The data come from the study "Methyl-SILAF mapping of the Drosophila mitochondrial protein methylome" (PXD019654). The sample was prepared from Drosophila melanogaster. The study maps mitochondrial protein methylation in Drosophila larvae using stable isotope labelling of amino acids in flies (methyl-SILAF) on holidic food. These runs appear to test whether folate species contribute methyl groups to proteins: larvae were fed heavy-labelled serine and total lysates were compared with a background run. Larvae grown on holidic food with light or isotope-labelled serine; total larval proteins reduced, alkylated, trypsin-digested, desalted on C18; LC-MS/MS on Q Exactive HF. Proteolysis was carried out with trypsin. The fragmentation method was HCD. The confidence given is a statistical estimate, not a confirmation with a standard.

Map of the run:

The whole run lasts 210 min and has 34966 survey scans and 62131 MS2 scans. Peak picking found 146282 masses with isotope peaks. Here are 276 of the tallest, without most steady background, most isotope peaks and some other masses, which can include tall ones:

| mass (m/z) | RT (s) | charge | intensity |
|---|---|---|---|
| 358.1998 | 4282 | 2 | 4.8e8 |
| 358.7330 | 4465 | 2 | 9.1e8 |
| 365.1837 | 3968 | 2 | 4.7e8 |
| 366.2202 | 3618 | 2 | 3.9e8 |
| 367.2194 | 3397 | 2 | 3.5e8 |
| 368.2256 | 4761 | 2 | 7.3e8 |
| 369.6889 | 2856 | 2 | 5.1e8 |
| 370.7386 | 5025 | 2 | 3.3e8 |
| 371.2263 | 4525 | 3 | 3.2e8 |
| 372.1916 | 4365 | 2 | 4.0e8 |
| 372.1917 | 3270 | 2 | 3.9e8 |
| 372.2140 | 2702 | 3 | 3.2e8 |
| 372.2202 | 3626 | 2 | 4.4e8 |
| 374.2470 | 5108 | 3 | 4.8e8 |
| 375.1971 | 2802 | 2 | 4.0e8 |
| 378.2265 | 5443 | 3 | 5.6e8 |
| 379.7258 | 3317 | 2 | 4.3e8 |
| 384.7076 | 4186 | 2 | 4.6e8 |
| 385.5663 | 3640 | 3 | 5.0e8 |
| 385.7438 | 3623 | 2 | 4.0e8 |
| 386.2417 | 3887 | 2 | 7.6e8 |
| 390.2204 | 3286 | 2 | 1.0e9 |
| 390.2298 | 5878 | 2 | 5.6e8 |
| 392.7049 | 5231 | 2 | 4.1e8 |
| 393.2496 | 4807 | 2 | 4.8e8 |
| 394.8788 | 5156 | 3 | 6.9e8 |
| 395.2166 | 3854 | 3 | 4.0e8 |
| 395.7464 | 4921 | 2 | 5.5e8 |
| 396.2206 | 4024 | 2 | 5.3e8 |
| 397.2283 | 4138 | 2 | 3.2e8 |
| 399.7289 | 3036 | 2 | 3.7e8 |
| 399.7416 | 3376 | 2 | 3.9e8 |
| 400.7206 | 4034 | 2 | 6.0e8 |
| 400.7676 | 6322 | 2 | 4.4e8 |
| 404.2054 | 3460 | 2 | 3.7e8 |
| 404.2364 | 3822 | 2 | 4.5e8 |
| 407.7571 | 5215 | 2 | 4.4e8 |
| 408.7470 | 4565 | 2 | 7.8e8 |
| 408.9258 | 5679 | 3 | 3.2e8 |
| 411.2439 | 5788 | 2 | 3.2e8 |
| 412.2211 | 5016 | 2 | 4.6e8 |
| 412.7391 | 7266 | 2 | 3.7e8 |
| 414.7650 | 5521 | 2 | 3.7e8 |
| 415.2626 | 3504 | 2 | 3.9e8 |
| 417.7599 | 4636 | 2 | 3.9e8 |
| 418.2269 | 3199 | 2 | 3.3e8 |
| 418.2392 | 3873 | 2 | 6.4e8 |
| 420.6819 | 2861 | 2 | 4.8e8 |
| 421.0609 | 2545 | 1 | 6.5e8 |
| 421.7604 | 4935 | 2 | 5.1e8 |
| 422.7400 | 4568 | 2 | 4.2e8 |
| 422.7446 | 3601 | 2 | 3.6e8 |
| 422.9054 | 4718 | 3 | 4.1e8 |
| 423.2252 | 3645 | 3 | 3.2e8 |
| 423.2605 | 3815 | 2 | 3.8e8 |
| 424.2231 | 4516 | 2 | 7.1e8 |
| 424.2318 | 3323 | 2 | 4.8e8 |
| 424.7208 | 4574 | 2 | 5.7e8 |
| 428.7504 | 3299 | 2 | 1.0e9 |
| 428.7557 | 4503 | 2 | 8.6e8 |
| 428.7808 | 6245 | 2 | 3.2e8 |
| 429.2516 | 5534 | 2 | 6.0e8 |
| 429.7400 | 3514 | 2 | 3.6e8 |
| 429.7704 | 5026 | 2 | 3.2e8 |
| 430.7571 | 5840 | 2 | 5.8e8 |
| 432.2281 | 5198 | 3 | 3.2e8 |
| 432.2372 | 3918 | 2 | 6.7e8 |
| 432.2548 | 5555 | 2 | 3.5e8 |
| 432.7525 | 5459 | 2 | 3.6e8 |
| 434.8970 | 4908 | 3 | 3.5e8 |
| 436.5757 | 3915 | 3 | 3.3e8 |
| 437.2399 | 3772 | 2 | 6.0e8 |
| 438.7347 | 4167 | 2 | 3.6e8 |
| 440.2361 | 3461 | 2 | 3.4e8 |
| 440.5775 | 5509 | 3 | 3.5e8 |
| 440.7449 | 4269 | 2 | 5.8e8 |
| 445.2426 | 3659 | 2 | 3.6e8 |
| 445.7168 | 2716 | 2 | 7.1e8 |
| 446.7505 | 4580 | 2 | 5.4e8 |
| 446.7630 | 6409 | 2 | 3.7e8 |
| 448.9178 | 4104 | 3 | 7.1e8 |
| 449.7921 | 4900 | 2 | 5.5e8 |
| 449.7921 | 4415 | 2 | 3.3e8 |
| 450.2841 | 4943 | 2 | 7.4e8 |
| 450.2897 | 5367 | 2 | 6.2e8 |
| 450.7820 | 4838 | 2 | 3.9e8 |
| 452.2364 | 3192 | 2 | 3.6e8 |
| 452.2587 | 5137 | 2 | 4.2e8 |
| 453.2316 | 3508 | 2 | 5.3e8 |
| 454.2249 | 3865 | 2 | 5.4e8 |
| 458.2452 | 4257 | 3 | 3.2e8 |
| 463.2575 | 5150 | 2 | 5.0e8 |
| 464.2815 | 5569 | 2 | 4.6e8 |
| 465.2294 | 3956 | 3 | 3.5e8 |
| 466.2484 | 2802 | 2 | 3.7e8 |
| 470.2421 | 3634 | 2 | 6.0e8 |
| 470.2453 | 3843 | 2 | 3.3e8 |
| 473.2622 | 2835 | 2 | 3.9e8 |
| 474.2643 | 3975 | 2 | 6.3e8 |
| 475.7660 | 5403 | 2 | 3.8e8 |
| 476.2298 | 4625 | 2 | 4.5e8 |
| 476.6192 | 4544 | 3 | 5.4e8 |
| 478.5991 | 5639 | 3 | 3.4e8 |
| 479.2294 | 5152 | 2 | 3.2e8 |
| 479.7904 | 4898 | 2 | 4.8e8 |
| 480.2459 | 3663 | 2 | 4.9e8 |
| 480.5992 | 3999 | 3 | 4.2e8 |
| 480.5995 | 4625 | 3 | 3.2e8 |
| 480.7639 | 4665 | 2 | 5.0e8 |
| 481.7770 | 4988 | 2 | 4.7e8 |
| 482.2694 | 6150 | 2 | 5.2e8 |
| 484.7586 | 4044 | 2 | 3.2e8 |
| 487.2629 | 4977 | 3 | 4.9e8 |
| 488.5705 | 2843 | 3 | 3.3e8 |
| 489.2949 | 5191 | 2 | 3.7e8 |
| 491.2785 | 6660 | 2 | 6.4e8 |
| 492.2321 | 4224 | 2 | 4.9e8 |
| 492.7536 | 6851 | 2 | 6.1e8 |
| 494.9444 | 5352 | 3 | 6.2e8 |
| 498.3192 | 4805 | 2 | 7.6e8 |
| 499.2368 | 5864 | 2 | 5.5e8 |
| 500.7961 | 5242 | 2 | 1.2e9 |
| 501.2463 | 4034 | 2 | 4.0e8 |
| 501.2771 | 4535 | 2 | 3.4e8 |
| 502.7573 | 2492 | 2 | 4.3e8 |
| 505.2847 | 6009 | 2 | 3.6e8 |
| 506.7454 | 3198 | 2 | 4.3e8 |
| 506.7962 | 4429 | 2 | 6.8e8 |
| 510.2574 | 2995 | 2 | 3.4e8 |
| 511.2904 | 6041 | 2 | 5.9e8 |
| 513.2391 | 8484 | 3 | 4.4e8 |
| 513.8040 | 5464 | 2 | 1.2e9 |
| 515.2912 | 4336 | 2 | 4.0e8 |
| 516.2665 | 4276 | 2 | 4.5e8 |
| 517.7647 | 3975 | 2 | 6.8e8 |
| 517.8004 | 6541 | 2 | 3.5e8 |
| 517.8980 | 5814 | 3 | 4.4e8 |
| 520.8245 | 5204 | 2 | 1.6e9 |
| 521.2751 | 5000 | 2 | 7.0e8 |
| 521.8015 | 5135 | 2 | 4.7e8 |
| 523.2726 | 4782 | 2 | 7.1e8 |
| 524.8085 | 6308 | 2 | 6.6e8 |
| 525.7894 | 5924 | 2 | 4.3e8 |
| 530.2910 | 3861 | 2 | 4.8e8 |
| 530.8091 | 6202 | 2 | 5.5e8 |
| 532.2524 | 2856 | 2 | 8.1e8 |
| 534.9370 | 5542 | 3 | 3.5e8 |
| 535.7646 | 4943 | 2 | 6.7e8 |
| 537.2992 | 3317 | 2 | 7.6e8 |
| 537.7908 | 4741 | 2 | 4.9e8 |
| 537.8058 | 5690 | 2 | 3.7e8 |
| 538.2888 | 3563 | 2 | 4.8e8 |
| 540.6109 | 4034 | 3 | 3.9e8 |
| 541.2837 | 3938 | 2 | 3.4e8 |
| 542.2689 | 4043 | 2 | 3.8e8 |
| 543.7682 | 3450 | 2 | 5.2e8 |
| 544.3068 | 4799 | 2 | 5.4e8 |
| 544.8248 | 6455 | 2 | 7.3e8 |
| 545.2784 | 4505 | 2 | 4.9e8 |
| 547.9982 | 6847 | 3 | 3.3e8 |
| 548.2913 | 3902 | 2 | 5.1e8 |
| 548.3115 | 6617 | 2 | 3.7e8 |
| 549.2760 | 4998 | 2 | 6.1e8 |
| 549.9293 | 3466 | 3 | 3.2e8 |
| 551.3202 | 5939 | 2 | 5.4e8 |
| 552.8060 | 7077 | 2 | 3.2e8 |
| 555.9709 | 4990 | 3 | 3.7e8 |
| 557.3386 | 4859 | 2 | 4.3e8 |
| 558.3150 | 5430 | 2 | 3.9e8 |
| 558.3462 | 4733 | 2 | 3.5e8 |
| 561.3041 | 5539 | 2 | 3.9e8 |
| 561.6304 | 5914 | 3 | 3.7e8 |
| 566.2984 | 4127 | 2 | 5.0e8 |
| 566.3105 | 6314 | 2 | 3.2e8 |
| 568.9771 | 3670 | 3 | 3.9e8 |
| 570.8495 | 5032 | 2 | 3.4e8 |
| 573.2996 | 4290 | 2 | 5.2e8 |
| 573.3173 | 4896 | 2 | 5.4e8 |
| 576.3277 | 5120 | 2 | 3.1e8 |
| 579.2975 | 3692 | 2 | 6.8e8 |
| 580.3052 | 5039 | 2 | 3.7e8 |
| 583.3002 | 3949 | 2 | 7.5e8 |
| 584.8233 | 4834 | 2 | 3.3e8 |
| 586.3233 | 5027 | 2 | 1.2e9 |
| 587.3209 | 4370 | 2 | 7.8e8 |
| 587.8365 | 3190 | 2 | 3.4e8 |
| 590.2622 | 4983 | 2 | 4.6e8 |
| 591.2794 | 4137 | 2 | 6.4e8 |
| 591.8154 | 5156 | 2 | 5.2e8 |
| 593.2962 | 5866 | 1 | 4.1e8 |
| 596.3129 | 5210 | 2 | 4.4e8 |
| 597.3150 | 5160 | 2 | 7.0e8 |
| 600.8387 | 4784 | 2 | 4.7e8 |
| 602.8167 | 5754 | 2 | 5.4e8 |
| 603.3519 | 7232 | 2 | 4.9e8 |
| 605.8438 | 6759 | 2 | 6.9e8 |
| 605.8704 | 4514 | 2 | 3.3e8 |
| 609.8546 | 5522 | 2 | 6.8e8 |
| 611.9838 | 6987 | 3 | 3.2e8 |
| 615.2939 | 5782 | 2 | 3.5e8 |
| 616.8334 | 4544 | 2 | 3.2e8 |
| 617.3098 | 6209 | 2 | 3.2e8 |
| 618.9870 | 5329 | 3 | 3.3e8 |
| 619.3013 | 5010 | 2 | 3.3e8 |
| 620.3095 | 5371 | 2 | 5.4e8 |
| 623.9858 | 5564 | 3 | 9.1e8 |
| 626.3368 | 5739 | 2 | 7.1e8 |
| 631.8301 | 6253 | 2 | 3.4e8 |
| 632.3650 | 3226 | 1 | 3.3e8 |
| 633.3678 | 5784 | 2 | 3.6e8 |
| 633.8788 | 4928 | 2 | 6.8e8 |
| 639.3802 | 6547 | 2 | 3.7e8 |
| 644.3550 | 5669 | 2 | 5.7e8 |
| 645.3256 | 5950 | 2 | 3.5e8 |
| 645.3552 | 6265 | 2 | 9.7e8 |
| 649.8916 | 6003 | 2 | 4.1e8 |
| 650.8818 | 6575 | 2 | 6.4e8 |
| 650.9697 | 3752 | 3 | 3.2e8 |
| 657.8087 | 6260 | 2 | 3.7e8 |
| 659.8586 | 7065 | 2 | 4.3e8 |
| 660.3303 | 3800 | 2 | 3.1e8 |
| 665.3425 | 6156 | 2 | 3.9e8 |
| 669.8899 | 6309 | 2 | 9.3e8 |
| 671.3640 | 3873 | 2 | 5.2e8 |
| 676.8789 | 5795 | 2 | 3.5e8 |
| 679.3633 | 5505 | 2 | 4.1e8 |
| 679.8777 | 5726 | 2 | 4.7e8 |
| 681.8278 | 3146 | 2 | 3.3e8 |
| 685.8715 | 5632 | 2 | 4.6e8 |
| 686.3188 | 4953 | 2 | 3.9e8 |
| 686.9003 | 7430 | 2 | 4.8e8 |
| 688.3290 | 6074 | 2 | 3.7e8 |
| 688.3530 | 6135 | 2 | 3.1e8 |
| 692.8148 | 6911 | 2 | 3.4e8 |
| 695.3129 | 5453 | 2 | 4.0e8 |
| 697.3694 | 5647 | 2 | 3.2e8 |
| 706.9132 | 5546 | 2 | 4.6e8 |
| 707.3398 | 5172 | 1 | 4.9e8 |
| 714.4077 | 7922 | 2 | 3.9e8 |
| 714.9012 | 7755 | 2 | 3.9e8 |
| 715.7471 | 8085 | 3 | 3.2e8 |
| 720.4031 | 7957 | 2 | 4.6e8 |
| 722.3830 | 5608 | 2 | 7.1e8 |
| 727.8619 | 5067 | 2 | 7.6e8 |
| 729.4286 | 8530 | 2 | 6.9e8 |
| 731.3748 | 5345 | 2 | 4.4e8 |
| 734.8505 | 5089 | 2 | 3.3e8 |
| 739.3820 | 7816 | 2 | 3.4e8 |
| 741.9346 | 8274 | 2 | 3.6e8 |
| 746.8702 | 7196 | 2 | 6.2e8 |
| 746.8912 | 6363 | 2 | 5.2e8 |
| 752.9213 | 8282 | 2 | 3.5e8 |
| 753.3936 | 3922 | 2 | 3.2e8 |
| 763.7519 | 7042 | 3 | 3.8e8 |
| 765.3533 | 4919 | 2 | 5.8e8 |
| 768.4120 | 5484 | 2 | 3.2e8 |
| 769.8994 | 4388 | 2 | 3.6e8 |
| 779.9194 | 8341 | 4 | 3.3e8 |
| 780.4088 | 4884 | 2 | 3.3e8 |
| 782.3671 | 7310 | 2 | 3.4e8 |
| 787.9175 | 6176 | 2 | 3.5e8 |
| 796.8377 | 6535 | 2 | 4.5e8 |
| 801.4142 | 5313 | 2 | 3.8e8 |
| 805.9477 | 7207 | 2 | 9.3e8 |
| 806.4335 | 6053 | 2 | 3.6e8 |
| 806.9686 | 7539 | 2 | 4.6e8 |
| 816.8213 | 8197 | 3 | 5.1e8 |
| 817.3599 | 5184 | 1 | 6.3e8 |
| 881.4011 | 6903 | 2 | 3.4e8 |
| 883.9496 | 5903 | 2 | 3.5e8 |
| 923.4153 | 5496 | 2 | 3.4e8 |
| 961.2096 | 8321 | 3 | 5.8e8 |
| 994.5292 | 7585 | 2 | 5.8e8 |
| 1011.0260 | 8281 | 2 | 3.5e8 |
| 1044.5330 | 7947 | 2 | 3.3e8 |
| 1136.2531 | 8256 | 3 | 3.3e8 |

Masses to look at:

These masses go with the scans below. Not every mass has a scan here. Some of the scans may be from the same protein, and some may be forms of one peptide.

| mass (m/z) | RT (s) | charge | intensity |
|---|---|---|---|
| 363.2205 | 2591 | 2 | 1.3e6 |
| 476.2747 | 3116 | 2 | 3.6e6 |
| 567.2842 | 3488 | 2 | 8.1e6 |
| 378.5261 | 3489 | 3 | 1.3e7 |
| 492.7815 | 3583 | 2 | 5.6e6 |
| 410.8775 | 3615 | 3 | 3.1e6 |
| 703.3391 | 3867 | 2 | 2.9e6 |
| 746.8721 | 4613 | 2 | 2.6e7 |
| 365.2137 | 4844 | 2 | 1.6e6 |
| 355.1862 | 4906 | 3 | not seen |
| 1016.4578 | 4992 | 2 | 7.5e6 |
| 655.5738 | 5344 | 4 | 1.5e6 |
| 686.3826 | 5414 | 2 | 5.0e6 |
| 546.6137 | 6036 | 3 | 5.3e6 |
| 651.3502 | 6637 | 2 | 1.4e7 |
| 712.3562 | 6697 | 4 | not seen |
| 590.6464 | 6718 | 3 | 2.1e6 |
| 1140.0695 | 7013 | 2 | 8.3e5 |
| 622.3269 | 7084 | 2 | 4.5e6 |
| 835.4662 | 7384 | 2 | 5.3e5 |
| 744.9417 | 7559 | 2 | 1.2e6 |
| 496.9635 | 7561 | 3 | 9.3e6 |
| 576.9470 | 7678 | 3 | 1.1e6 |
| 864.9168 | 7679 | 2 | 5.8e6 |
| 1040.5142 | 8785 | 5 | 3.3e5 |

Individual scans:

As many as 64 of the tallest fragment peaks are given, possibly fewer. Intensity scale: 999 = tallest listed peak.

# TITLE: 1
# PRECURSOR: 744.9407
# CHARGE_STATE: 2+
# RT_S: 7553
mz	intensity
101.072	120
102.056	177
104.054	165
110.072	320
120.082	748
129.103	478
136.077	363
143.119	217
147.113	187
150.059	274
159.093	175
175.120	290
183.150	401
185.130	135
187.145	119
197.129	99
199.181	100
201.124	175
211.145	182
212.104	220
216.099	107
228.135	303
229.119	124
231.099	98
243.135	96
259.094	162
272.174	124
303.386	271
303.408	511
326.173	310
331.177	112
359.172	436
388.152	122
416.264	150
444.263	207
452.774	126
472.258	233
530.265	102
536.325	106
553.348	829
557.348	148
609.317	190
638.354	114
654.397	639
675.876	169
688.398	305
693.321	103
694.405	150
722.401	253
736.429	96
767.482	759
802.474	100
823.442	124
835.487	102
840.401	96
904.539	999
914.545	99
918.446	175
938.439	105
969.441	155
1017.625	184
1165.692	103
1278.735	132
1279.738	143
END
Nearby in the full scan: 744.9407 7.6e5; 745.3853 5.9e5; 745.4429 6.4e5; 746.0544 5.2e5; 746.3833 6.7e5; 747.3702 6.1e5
Explained peaks: {"y1": 175.120, "y5": 553.348, "y6": 654.397, "y7": 767.482, "y8": 904.539, "y8(2+)": 452.774, "y9": 1017.625, "y11": 1278.735, "y12(2+)": 688.398, "b2": 211.145, "b4": 472.258, "b6": 722.401, "b7": 835.487, "y5-17": 536.325, "y8-17(2+)": 444.263, "a2": 183.150, "a6": 694.405, "p-17(2+)": 736.429, "int AI": 185.130, "int PN": 212.104, "int PNF": 359.172, "int PNFLH": 609.317, "immonium H": 110.072, "immonium F": 120.082, "y11 M+1": 1279.738}
Ranking: {"IPNFLHLTPPAIR": "99%"}
Source protein: LD06441p (mRpS35, Q9VZX6)

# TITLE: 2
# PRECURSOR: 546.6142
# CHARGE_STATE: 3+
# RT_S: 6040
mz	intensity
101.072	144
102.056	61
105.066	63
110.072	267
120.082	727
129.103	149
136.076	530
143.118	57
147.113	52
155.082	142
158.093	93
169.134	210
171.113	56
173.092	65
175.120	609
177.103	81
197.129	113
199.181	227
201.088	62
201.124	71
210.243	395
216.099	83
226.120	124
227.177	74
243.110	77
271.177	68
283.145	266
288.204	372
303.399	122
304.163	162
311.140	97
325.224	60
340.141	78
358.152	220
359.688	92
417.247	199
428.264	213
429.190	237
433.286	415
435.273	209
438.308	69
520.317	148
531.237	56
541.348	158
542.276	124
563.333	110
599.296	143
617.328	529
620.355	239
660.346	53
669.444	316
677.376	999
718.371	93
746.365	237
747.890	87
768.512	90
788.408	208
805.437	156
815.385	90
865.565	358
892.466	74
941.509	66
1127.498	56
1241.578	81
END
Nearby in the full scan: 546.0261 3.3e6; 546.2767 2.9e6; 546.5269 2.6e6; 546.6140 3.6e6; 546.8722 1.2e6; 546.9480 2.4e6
Explained peaks: {"y1": 175.120, "y2": 288.204, "y3": 435.273, "y4": 563.333, "y5": 620.355, "y6": 677.376, "y7": 805.437, "y8": 892.466, "b3": 358.152, "b4": 429.190, "b5": 542.276, "b6": 599.296, "b7": 746.365, "y1-17": 158.093, "y2-17": 271.177, "y6-17": 660.346, "y7-17": 788.408, "b3-18": 340.141, "b8-18": 815.385, "a7": 718.371, "int IG-28": 143.118, "int IG": 171.113, "int SQ": 216.099, "int QGG": 243.110, "immonium Q": 101.072, "immonium H": 110.072, "immonium F": 120.082, "immonium Y": 136.076}
Ranking: {"GYHAIGFSQGGQFLR": "99%"}
Source protein: Palmitoyl-protein thioesterase 1 (Ppt1, Q9W3C7)

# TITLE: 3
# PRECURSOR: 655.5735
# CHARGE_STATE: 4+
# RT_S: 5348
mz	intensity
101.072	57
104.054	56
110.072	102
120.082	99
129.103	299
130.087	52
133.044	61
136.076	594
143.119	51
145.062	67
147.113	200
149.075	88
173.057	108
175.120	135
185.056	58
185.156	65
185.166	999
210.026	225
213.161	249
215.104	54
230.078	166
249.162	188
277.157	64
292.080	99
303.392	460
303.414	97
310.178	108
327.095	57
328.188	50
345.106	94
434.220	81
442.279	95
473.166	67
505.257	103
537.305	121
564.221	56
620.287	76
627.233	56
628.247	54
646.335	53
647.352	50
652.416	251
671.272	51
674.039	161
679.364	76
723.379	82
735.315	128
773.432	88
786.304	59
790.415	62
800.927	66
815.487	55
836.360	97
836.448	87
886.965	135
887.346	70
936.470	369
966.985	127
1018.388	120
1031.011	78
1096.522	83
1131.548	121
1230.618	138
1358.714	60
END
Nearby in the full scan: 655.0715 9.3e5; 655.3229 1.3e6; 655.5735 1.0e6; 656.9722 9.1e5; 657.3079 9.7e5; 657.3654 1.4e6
Explained peaks: {"y1": 147.113, "y2": 310.178, "y4": 537.305, "y6": 773.432, "y9": 1131.548, "y10": 1230.618, "y11": 1358.714, "y13(2+)": 800.927, "y14(2+)": 836.448, "y15(2+)": 886.965, "y16(2+)": 966.985, "y18(2+)": 1031.011, "b2": 213.161, "b3": 328.188, "y1-18": 129.103, "y1-17": 130.087, "a2": 185.166, "int DG-28": 145.062, "int DG": 173.057, "int VD": 215.104, "int DGG": 230.078, "int LY-28": 249.162, "int LY": 277.157, "int DGGD": 345.106, "immonium Q": 101.072, "immonium H": 110.072, "immonium C(cam)": 133.044, "immonium Y": 136.076}
Ranking: {"IVDGGDGAC(+57.02)TAELKVDQDHVNLYK selected as M+2": "99%"}
Source protein: IP04554p (Q4QPU9)

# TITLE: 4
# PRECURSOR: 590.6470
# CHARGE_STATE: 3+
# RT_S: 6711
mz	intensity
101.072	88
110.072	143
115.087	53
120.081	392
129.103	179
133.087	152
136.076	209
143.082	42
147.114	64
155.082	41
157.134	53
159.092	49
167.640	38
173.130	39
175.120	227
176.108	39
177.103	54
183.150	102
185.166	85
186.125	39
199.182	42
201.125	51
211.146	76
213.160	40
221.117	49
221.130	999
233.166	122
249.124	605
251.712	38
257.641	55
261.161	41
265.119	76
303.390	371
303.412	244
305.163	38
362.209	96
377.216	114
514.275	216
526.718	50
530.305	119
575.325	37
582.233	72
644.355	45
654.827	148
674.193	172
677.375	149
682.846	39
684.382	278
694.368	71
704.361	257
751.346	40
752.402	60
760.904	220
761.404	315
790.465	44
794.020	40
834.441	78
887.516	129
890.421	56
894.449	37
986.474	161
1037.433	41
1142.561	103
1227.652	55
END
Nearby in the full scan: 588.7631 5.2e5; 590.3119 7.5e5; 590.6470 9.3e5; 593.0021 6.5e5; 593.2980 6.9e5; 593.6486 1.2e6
Explained peaks: none
Ranking: no peptide assigned

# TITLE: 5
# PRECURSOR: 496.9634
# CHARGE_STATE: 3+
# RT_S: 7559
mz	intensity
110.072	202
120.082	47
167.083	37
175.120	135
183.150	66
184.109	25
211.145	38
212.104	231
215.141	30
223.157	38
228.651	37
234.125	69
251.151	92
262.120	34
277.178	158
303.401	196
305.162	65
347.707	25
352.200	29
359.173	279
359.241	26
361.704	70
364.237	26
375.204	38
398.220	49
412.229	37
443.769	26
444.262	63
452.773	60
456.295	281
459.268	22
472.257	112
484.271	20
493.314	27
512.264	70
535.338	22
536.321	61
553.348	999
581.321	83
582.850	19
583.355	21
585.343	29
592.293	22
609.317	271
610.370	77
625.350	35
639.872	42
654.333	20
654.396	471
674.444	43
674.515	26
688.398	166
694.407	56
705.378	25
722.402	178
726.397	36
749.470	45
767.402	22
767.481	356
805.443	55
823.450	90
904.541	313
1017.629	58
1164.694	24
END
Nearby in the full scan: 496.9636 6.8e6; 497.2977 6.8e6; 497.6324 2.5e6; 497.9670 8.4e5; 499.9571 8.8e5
Same neutral mass as scan 1, at another charge and at about the same time. The peaks in common include scan 1's y1, y5, y6, y7, y8, y8(2+), y9 and y12(2+).
Explained peaks: {"y1": 175.120, "y3": 359.241, "y4": 456.295, "y4(2+)": 228.651, "y5": 553.348, "y5(2+)": 277.178, "y6": 654.396, "y7": 767.481, "y8": 904.541, "y8(2+)": 452.773, "y9": 1017.629, "y10": 1164.694, "y10(2+)": 582.850, "y11(2+)": 639.872, "y12(2+)": 688.398, "y12(3+)": 459.268, "b2": 211.145, "b4": 472.257, "b5": 585.343, "b6": 722.402, "b6(2+)": 361.704, "y5-17": 536.321, "y7-18": 749.470, "y8-18(2+)": 443.769, "y8-17(2+)": 444.262, "b6-17": 705.378, "a2": 183.150, "a6": 694.407, "int PN-28": 184.109, "int PN": 212.104, "int LT": 215.141, "int LH-28": 223.157, "int NF-28": 234.125, "int LH": 251.151, "int NF": 262.120, "int HLT": 352.200, "int PNF": 359.173, "int LHL": 364.237, "int NFL": 375.204, "int FLH": 398.220, "int NFLH": 512.264, "int PNFLH": 609.317, "immonium H": 110.072, "immonium F": 120.082, "y10(2+) M+1": 583.355}
Ranking: {"IPNFLHLTPPAIR": "99%"}
Source protein: LD06441p (mRpS35, Q9VZX6)

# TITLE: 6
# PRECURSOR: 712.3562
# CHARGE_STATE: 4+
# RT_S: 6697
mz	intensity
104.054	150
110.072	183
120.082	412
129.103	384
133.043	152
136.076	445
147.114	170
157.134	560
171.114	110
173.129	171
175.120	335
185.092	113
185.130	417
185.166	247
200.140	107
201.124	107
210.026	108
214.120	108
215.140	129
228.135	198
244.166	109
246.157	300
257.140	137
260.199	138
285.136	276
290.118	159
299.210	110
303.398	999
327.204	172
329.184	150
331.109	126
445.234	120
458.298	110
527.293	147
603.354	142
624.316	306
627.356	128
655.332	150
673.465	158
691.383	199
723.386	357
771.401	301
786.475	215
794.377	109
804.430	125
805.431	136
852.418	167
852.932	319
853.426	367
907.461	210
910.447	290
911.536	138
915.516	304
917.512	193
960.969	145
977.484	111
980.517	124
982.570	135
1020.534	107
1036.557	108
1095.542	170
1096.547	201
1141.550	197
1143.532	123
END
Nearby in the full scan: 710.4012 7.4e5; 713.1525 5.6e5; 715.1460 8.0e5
Explained peaks: {"y1": 175.120, "y2": 246.157, "y9(2+)": 527.293, "y11(2+)": 627.356, "y12(2+)": 691.383, "y13(2+)": 771.401, "y14(2+)": 852.932, "y15(2+)": 910.447, "y16(2+)": 960.969, "b2": 285.136, "b5": 624.316, "b6": 723.386, "b10": 1141.550, "y9-17": 1036.557, "a2": 257.140, "int QSL": 329.184, "immonium H": 110.072, "immonium F": 120.082, "immonium C(cam)": 133.043, "immonium Y": 136.076, "y14(2+) M+1": 853.426}
Ranking: {"HFPLEVTTTDYC(+57.02)QSLPTIRNPEAR selected as M+1": "99%"}
Source protein: LD06441p (mRpS35, Q9VZX6)

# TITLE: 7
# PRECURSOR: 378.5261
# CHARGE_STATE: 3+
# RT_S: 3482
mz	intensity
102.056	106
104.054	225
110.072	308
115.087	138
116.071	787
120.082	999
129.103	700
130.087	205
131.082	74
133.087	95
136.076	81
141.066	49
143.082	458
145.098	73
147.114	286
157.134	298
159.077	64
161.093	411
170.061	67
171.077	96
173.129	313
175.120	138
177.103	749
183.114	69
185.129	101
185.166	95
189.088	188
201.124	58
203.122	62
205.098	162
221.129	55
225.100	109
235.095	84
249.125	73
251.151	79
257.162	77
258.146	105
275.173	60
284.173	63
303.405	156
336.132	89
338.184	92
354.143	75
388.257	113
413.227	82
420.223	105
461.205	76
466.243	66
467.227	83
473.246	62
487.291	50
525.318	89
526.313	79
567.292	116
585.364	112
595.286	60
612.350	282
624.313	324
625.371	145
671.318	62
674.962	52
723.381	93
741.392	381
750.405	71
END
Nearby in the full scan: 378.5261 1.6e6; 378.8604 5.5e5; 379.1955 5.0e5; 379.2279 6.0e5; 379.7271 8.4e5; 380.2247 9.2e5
Explained peaks: {"y1": 147.114, "y2": 275.173, "y3": 388.257, "y4": 525.318, "y5": 612.350, "y6": 741.392, "y8(2+)": 473.246, "b2": 189.088, "y1-18": 129.103, "y1-17": 130.087, "y2-18": 257.162, "y2-17": 258.146, "y6-18": 723.381, "b2-18": 171.077, "a2": 161.093, "int ESH-18": 336.132, "int SHL": 338.184, "int ESH": 354.143, "int SHLQ": 466.243, "int ESHL": 467.227, "immonium E": 102.056, "immonium H": 110.072, "immonium F": 120.082}
Ranking: {"STGFESHLQK": "99%"}
Source protein: IP04554p (Q4QPU9)

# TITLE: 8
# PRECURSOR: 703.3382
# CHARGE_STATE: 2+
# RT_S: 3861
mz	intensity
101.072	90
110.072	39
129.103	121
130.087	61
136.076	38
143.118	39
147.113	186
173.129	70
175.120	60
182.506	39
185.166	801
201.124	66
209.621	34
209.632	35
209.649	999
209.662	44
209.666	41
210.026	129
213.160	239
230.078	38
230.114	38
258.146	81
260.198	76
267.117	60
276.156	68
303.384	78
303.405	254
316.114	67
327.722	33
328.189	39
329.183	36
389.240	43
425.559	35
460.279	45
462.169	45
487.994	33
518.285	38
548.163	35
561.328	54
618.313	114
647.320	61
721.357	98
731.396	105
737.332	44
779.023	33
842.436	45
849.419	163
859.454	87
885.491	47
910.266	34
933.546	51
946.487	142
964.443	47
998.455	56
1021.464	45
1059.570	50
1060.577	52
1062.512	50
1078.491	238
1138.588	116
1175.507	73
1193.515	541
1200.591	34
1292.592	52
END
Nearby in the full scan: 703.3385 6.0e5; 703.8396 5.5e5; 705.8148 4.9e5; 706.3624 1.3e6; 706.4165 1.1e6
Explained peaks: {"y1": 147.113, "y2": 260.198, "y3": 389.240, "y4": 460.279, "y5": 561.328, "y6": 721.357, "y8": 849.419, "y9": 964.443, "y10": 1021.464, "y11": 1078.491, "y12": 1193.515, "y13": 1292.592, "b2": 213.160, "b3": 328.189, "y1-18": 129.103, "y1-17": 130.087, "y12-18": 1175.507, "a2": 185.166, "int DGG": 230.078, "int C(+57.02)TAE": 462.169}
Ranking: {"IVDGGDGAC(+57.02)TAELK": "99%"}
Source protein: IP04554p (Q4QPU9)

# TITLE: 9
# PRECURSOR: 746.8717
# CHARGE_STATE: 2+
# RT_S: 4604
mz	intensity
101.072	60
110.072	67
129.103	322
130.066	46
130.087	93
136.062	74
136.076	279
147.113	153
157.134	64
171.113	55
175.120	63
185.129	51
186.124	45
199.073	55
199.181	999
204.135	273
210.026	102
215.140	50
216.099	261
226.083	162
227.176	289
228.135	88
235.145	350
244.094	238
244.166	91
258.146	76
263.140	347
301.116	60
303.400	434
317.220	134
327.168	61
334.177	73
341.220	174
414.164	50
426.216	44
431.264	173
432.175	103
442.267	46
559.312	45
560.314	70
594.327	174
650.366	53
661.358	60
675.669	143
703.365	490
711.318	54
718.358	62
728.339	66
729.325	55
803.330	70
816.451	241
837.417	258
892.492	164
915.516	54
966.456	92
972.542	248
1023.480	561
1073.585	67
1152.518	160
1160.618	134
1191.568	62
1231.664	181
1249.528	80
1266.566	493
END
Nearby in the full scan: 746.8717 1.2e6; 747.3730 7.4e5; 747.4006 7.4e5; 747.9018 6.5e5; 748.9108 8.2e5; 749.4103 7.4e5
Explained peaks: {"y1": 147.113, "y2": 204.135, "y3": 317.220, "y4": 431.264, "y5": 594.327, "y7": 837.417, "y8": 966.456, "y9": 1023.480, "y10": 1152.518, "y11": 1266.566, "b2": 227.176, "b3": 341.220, "y1-18": 129.103, "y1-17": 130.087, "y2-18": 186.124, "y11-17": 1249.528, "a2": 199.181, "int LG": 171.113, "int NE-28": 216.099, "int NE-18": 226.083, "int IN": 228.135, "int NE": 244.094, "int NEG": 301.116, "immonium Y": 136.076}
Ranking: {"LINEGENEYNLGK": "99%"}
Source protein: LD06441p (mRpS35, Q9VZX6)

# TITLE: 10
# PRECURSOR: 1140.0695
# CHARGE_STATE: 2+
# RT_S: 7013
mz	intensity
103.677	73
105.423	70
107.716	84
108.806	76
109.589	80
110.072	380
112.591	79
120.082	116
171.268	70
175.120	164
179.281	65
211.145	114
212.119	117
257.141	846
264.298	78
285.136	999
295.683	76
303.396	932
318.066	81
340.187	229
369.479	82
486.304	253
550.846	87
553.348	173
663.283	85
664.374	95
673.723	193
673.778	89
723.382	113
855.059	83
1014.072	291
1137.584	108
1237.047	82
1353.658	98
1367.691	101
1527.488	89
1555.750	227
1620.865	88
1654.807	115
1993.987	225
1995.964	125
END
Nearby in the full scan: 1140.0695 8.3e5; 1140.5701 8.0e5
Explained peaks: {"y1": 175.120, "y4": 486.304, "y9": 1137.584, "y11": 1353.658, "y13": 1555.750, "y14": 1654.807, "y17": 1993.987, "b2": 285.136, "b6": 723.382, "a2": 257.141, "int PL": 211.145, "int PLE": 340.187, "immonium H": 110.072, "immonium F": 120.082}
Ranking: {"HFPLEVTTTDYC(+57.02)QSLPTIR selected as M+1": "90%"}
Source protein: LD06441p (mRpS35, Q9VZX6)

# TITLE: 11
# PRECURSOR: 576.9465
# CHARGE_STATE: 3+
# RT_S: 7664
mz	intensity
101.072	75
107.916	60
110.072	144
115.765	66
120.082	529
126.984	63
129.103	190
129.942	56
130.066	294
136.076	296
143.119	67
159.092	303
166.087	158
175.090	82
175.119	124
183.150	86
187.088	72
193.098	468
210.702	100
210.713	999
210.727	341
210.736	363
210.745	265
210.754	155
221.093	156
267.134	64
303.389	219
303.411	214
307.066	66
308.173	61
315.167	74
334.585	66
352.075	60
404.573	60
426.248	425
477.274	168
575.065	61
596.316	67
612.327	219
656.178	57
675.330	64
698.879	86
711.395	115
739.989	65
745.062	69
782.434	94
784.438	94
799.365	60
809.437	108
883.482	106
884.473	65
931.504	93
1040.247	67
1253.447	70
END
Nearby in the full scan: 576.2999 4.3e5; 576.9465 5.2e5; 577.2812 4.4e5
Explained peaks: {"y1": 175.119, "y4": 426.248, "y5": 612.327, "y6": 711.395, "y7": 782.434, "y8": 883.482, "a2": 175.090, "immonium Q": 101.072, "immonium W": 159.092}
Ranking: {"MAVDQDWTAVWPGPR": "90%"}
Source protein: LD06441p (mRpS35, Q9VZX6)

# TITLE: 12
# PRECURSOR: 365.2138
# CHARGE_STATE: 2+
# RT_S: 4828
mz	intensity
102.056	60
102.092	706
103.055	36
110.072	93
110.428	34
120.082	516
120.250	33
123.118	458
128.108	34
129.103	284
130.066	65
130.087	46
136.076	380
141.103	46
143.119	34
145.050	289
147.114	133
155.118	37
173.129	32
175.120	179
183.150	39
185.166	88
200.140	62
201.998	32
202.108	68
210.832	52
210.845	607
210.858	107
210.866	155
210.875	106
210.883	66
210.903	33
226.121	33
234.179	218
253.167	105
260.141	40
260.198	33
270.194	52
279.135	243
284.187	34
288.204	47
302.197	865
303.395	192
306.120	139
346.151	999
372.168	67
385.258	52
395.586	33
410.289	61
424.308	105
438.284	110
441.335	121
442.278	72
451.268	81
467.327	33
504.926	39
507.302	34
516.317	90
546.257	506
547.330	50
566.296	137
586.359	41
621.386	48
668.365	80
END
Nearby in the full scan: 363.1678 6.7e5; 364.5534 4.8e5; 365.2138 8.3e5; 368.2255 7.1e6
Explained peaks: none
Ranking: unknown

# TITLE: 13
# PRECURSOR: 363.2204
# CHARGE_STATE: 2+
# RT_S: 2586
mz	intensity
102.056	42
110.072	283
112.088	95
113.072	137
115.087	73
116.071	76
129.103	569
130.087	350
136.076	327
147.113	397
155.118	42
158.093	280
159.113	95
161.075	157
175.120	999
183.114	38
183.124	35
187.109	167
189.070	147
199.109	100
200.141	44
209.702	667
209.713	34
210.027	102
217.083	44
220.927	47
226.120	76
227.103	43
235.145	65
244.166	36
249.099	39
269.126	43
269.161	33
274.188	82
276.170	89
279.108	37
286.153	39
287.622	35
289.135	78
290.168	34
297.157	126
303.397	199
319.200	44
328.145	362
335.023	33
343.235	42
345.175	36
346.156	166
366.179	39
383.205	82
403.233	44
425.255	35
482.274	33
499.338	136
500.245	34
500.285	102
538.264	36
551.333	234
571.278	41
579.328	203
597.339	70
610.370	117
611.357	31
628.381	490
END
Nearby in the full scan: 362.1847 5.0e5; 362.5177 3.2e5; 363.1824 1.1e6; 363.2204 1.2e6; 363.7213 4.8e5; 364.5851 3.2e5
Explained peaks: {"y1": 147.113, "y2": 244.166, "y5": 500.285, "y6": 597.339, "b5": 482.274, "b6": 579.328, "b6(2+)": 290.168, "y1-18": 129.103, "y1-17": 130.087, "a6": 551.333}
Ranking: {"KPANAPK": "30%", "something unlisted": "70%"}
Source protein: Tyrosine-protein phosphatase (Ptpmeg, Q9W0R3), if the peptide is right

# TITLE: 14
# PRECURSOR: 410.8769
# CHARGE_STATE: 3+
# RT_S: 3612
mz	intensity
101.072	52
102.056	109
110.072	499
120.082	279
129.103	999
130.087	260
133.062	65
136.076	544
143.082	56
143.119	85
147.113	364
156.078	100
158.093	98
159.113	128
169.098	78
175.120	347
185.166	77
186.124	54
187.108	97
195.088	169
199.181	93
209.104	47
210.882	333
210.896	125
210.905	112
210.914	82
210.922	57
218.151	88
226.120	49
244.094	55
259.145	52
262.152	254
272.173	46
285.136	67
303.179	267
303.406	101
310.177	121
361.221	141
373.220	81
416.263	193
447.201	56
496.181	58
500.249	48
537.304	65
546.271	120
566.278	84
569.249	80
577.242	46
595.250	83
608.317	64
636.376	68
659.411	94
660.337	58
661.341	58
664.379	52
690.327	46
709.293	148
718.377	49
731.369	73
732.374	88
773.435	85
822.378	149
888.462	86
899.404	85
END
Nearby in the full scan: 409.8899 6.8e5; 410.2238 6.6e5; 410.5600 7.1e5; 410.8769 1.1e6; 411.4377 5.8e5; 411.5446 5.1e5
Explained peaks: {"y1": 147.113, "y2": 310.177, "y4": 537.304, "y5": 636.376, "y6": 773.435, "y7": 888.462, "y9(2+)": 566.278, "b5": 595.250, "y1-18": 129.103, "y1-17": 130.087, "y8-17(2+)": 500.249, "b5-18": 577.242, "a2": 187.108, "int DQDH": 496.181, "immonium Q": 101.072, "immonium H": 110.072, "immonium Y": 136.076}
Ranking: {"VDQDHVNLYK": "99%"}
Source protein: IP04554p (Q4QPU9)

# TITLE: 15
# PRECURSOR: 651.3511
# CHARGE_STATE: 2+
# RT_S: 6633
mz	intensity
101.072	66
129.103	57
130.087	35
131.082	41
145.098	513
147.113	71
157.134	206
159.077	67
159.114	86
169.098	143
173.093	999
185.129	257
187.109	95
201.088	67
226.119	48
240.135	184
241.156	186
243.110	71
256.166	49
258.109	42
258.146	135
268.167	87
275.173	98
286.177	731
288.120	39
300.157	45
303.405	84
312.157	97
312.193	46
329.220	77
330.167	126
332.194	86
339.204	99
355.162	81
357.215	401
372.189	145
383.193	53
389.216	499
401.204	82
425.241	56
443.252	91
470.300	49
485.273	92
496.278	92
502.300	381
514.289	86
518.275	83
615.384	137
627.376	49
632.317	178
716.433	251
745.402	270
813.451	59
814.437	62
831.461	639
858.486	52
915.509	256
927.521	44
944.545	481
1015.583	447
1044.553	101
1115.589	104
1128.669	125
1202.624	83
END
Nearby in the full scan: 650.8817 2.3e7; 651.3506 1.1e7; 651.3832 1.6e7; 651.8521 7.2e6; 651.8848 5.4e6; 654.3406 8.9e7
Explained peaks: {"y1": 147.113, "y3": 332.194, "y4": 518.275, "y5": 632.317, "y6": 745.402, "y7": 858.486, "y8": 915.509, "y9": 1044.553, "y10": 1115.589, "y11": 1202.624, "b2": 187.109, "b3": 258.146, "y1-18": 129.103, "y1-17": 130.087, "b2-18": 169.098, "b3-18": 240.135, "a2": 159.114}
Ranking: {"VSAEGILNWNAK": "99%"}
Source protein: LD06441p (mRpS35, Q9VZX6)
Probably mixed in: TALAIDTIINQK [z=2] - b2 173.093, y2 275.173, b3 286.177, b4 357.215, y3 389.216, b5 470.300, y4 502.300, y5 615.384, y6 716.433, y7 831.461, y8 944.545, y9 1015.583, y10 1128.669

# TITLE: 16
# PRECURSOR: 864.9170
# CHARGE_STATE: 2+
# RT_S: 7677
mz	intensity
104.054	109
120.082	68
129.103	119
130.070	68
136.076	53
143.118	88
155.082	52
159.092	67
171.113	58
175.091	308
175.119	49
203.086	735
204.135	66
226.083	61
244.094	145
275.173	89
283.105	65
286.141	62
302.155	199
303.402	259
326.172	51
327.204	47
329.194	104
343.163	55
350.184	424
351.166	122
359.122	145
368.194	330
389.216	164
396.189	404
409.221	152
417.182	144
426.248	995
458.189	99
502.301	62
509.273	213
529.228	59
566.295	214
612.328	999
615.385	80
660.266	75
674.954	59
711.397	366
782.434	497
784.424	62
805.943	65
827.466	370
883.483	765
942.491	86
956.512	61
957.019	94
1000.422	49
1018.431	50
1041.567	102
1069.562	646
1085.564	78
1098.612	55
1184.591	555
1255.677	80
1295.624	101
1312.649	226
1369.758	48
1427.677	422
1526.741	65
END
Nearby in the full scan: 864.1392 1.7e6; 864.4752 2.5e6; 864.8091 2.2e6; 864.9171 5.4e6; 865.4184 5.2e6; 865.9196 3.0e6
The same neutral mass as scan 11, in a different charge state and at about the same time. Recurring here: scan 11's y1, y4, y5, y6, y7 and y8.
Explained peaks: {"y1": 175.119, "y3": 329.194, "y4": 426.248, "y5": 612.328, "y6": 711.397, "y7": 782.434, "y8": 883.483, "y9": 1069.562, "y10": 1184.591, "y11": 1312.649, "y12": 1427.677, "y13": 1526.741, "b2": 203.086, "b3": 302.155, "b4": 417.182, "b6": 660.266, "b9": 1018.431, "y4-17": 409.221, "y11-17": 1295.624, "b9-18": 1000.422, "a2": 175.091, "int AV-28": 143.118, "int PG": 155.082, "int AV": 171.113, "int DQ": 244.094, "int AVD": 286.141, "int VDQ": 343.163, "int DQD": 359.122, "int VDQD": 458.189, "immonium M": 104.054, "immonium W": 159.092}
Ranking: {"MAVDQDWTAVWPGPR": "99%"}
Source protein: LD06441p (mRpS35, Q9VZX6)

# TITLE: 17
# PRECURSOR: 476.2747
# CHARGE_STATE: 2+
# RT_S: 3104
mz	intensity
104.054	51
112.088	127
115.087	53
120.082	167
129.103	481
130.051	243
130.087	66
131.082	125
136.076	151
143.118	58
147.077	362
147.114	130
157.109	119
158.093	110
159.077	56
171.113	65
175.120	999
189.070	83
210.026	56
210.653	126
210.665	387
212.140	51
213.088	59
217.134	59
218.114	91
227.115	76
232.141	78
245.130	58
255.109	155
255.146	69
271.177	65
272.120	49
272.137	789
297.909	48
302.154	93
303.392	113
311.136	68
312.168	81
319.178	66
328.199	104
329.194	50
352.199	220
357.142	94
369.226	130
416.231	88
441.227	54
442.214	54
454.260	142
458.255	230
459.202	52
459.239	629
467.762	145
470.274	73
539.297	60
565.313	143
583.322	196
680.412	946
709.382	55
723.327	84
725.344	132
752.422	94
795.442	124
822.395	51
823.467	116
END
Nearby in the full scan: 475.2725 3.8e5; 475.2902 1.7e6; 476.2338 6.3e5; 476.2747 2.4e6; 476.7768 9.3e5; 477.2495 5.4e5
Explained peaks: {"y1": 175.120, "y3": 369.226, "y4": 470.274, "y6": 680.412, "y7": 795.442, "b2": 272.137, "b5": 583.322, "y1-18": 157.109, "y1-17": 158.093, "y2-17": 255.146, "y3-17": 352.199, "b2-17": 255.109, "b5-18": 565.313, "p-17(2+)": 467.762, "int DP": 213.088, "immonium R-17": 112.088}
Ranking: {"RDPITPPR": "99%"}
Source protein: LD06441p (mRpS35, Q9VZX6)

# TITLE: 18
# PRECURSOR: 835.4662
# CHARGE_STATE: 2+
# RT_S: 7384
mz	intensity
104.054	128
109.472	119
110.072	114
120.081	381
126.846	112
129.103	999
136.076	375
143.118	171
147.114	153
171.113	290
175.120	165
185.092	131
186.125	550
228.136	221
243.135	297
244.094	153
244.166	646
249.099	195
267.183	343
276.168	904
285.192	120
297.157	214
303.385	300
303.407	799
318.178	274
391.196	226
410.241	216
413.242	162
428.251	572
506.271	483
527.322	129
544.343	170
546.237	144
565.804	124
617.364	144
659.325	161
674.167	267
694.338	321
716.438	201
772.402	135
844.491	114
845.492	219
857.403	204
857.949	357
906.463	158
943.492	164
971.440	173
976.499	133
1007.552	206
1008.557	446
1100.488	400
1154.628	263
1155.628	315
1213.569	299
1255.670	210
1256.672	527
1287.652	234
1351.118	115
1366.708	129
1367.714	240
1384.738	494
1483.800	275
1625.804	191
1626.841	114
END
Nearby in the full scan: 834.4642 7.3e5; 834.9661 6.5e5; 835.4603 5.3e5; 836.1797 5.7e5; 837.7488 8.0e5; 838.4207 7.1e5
Explained peaks: none
Ranking: not identified

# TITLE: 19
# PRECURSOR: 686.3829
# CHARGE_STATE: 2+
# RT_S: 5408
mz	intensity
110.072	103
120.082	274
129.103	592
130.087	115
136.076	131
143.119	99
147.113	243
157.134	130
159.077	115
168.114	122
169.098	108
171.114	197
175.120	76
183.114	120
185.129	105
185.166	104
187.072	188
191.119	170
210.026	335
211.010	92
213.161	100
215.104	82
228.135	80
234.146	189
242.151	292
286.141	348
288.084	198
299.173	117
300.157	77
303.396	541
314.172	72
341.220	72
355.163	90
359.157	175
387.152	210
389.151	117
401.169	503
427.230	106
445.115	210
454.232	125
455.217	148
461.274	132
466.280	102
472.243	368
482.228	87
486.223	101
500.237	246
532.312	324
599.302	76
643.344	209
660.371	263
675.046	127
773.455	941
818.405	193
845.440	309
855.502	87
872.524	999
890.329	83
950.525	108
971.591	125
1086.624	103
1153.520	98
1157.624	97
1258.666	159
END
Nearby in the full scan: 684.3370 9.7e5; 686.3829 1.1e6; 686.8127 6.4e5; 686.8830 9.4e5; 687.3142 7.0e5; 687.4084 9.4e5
Explained peaks: {"y1": 147.113, "y2": 234.146, "y4": 461.274, "y5": 532.312, "y6": 660.371, "y7": 773.455, "y8": 872.524, "y9": 971.591, "y10": 1086.624, "y12": 1258.666, "b2": 171.114, "b3": 286.141, "b4": 401.169, "b5": 500.237, "b6": 599.302, "y1-18": 129.103, "y1-17": 130.087, "y6-17": 643.344, "y8-17": 855.502, "b5-18": 482.228, "a2": 143.119, "a5": 472.243, "int VI-28": 185.166, "int VI": 213.161, "int DV": 215.104, "int NL": 228.135, "int IQ": 242.151, "int GDD": 288.084, "int ANL": 299.173, "int DVV": 314.172, "int VIQ": 341.220, "int GDDV": 387.152, "int IQAN": 427.230}
Ranking: {"LGDDVVIQANLSK": "99%"}
Source protein: IP04554p (Q4QPU9)

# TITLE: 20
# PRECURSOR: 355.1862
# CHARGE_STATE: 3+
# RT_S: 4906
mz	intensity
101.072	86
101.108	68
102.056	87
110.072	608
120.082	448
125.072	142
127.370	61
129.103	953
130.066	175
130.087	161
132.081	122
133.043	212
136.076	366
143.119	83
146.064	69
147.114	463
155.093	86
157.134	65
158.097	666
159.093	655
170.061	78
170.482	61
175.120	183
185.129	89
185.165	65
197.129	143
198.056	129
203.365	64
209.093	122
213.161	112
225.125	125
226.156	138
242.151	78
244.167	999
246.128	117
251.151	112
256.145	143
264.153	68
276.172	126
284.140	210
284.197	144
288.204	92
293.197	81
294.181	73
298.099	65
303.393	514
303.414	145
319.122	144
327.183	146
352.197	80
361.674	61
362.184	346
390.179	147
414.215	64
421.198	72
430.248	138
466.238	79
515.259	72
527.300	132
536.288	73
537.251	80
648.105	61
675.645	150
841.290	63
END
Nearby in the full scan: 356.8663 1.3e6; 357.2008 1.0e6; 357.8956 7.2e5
Explained peaks: {"y1": 147.114, "y2": 244.167, "y3": 430.248, "y4": 527.300, "y4(2+)": 264.153, "b2": 276.172, "b4": 537.251, "y1-18": 129.103, "y1-17": 130.087, "y2-18": 226.156, "a1": 101.108, "immonium F": 120.082, "immonium C(cam)": 133.043, "immonium W": 159.093}
Ranking: {"KFC(+57.02)TPWPK": "99%"}
Source protein: LD06441p (mRpS35, Q9VZX6)

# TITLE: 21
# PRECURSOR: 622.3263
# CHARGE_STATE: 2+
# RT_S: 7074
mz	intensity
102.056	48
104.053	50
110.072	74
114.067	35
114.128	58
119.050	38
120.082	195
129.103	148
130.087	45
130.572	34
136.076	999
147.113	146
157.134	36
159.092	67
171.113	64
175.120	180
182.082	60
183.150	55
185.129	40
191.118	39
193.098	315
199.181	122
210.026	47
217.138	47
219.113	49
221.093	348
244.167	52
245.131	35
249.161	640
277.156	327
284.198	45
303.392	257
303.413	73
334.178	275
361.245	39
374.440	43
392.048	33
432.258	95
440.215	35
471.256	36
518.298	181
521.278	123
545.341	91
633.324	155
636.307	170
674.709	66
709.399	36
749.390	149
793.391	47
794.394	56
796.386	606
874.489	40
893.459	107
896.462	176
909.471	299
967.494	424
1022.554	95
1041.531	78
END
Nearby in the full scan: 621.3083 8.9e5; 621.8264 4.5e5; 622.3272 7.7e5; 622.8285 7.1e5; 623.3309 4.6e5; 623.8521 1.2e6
Explained peaks: {"y1": 147.113, "y3": 361.245, "y4": 521.278, "y5": 636.307, "y6": 749.390, "y7": 896.462, "y8": 967.494, "b2": 277.156, "y1-18": 129.103, "y1-17": 130.087, "y7-17(2+)": 440.215, "a2": 249.161, "int LA-28": 157.134, "int LA": 185.129, "int AF-28": 191.118, "int AF": 219.113, "immonium F": 120.082, "immonium Y": 136.076}
Ranking: {"YLAFIDC(+57.02)TLK": "99%"}
Source protein: IP04554p (Q4QPU9)

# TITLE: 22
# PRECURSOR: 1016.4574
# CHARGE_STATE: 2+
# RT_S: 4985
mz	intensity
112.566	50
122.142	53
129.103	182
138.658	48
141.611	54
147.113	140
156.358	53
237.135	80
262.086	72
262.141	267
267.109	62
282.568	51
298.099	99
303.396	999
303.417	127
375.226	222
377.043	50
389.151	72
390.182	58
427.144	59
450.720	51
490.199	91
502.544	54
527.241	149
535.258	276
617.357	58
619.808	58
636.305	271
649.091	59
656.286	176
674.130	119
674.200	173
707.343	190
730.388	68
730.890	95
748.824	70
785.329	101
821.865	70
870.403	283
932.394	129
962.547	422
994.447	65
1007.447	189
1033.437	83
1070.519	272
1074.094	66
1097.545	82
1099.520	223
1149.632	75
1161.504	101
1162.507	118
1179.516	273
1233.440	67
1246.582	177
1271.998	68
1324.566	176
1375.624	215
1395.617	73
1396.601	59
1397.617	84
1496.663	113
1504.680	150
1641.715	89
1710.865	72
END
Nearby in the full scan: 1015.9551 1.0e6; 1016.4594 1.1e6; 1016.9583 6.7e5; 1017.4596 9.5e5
Explained peaks: none
Ranking: not identified

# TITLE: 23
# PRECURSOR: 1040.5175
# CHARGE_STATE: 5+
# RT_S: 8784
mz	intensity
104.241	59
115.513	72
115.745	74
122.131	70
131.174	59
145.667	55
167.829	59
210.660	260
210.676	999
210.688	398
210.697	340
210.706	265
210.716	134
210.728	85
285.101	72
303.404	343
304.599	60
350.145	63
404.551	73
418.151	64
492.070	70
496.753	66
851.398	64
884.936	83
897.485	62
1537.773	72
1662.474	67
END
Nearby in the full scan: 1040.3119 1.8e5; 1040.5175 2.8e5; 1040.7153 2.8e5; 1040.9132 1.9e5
Explained peaks: none
Ranking: no reliable match

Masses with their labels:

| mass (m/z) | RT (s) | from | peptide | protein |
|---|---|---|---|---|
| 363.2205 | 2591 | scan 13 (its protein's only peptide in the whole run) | KPANAPK (only a guess) | Ptpmeg, if the peptide is right (rests on one peptide) |
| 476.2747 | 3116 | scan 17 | RDPITPPR | mRpS35 |
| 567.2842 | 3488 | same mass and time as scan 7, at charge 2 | STGFESHLQK | IP04554p (Q4QPU9) |
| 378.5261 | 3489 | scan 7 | STGFESHLQK | IP04554p (Q4QPU9) |
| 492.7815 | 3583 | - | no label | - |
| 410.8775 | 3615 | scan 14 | VDQDHVNLYK | IP04554p (Q4QPU9) |
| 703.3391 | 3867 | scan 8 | IVDGGDGAC(+57.02)TAELK | IP04554p (Q4QPU9) |
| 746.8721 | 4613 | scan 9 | LINEGENEYNLGK | mRpS35 |
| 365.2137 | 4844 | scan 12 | no label | - |
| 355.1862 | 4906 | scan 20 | KFC(+57.02)TPWPK | mRpS35 |
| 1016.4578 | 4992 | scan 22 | no label | - |
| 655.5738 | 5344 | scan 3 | IVDGGDGAC(+57.02)TAELKVDQDHVNLYK selected as M+2 | IP04554p (Q4QPU9) |
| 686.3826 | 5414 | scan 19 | LGDDVVIQANLSK | IP04554p (Q4QPU9) |
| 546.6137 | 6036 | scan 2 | GYHAIGFSQGGQFLR | Ppt1 |
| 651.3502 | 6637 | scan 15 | VSAEGILNWNAK | mRpS35 |
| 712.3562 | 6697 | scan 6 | HFPLEVTTTDYC(+57.02)QSLPTIRNPEAR selected as M+1 | mRpS35 |
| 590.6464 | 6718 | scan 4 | no label | - |
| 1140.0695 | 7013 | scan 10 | HFPLEVTTTDYC(+57.02)QSLPTIR selected as M+1 | mRpS35 |
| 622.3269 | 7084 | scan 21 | YLAFIDC(+57.02)TLK | IP04554p (Q4QPU9) |
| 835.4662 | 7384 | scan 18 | no label | - |
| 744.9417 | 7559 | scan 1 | IPNFLHLTPPAIR | mRpS35 |
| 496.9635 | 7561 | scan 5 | IPNFLHLTPPAIR | mRpS35 |
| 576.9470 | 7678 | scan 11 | MAVDQDWTAVWPGPR | mRpS35 |
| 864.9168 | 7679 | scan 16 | MAVDQDWTAVWPGPR | mRpS35 |
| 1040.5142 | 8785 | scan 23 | no label | - |

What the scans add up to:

- Scans 1, 5, 6, 9, 10, 11, 15, 16, 17 and 20: 8 peptides of LD06441p (mRpS35, Q9VZX6). These scans cover residues 61-68, 72-86, 120-132, 140-147, 158-181, 272-283 and 302-314 of its 326 residues.
- Scans 3, 7, 8, 14, 19 and 21: 6 peptides of IP04554p (Q4QPU9). These scans cover residues 32-41, 44-67, 109-121 and 125-134 of its 154 residues.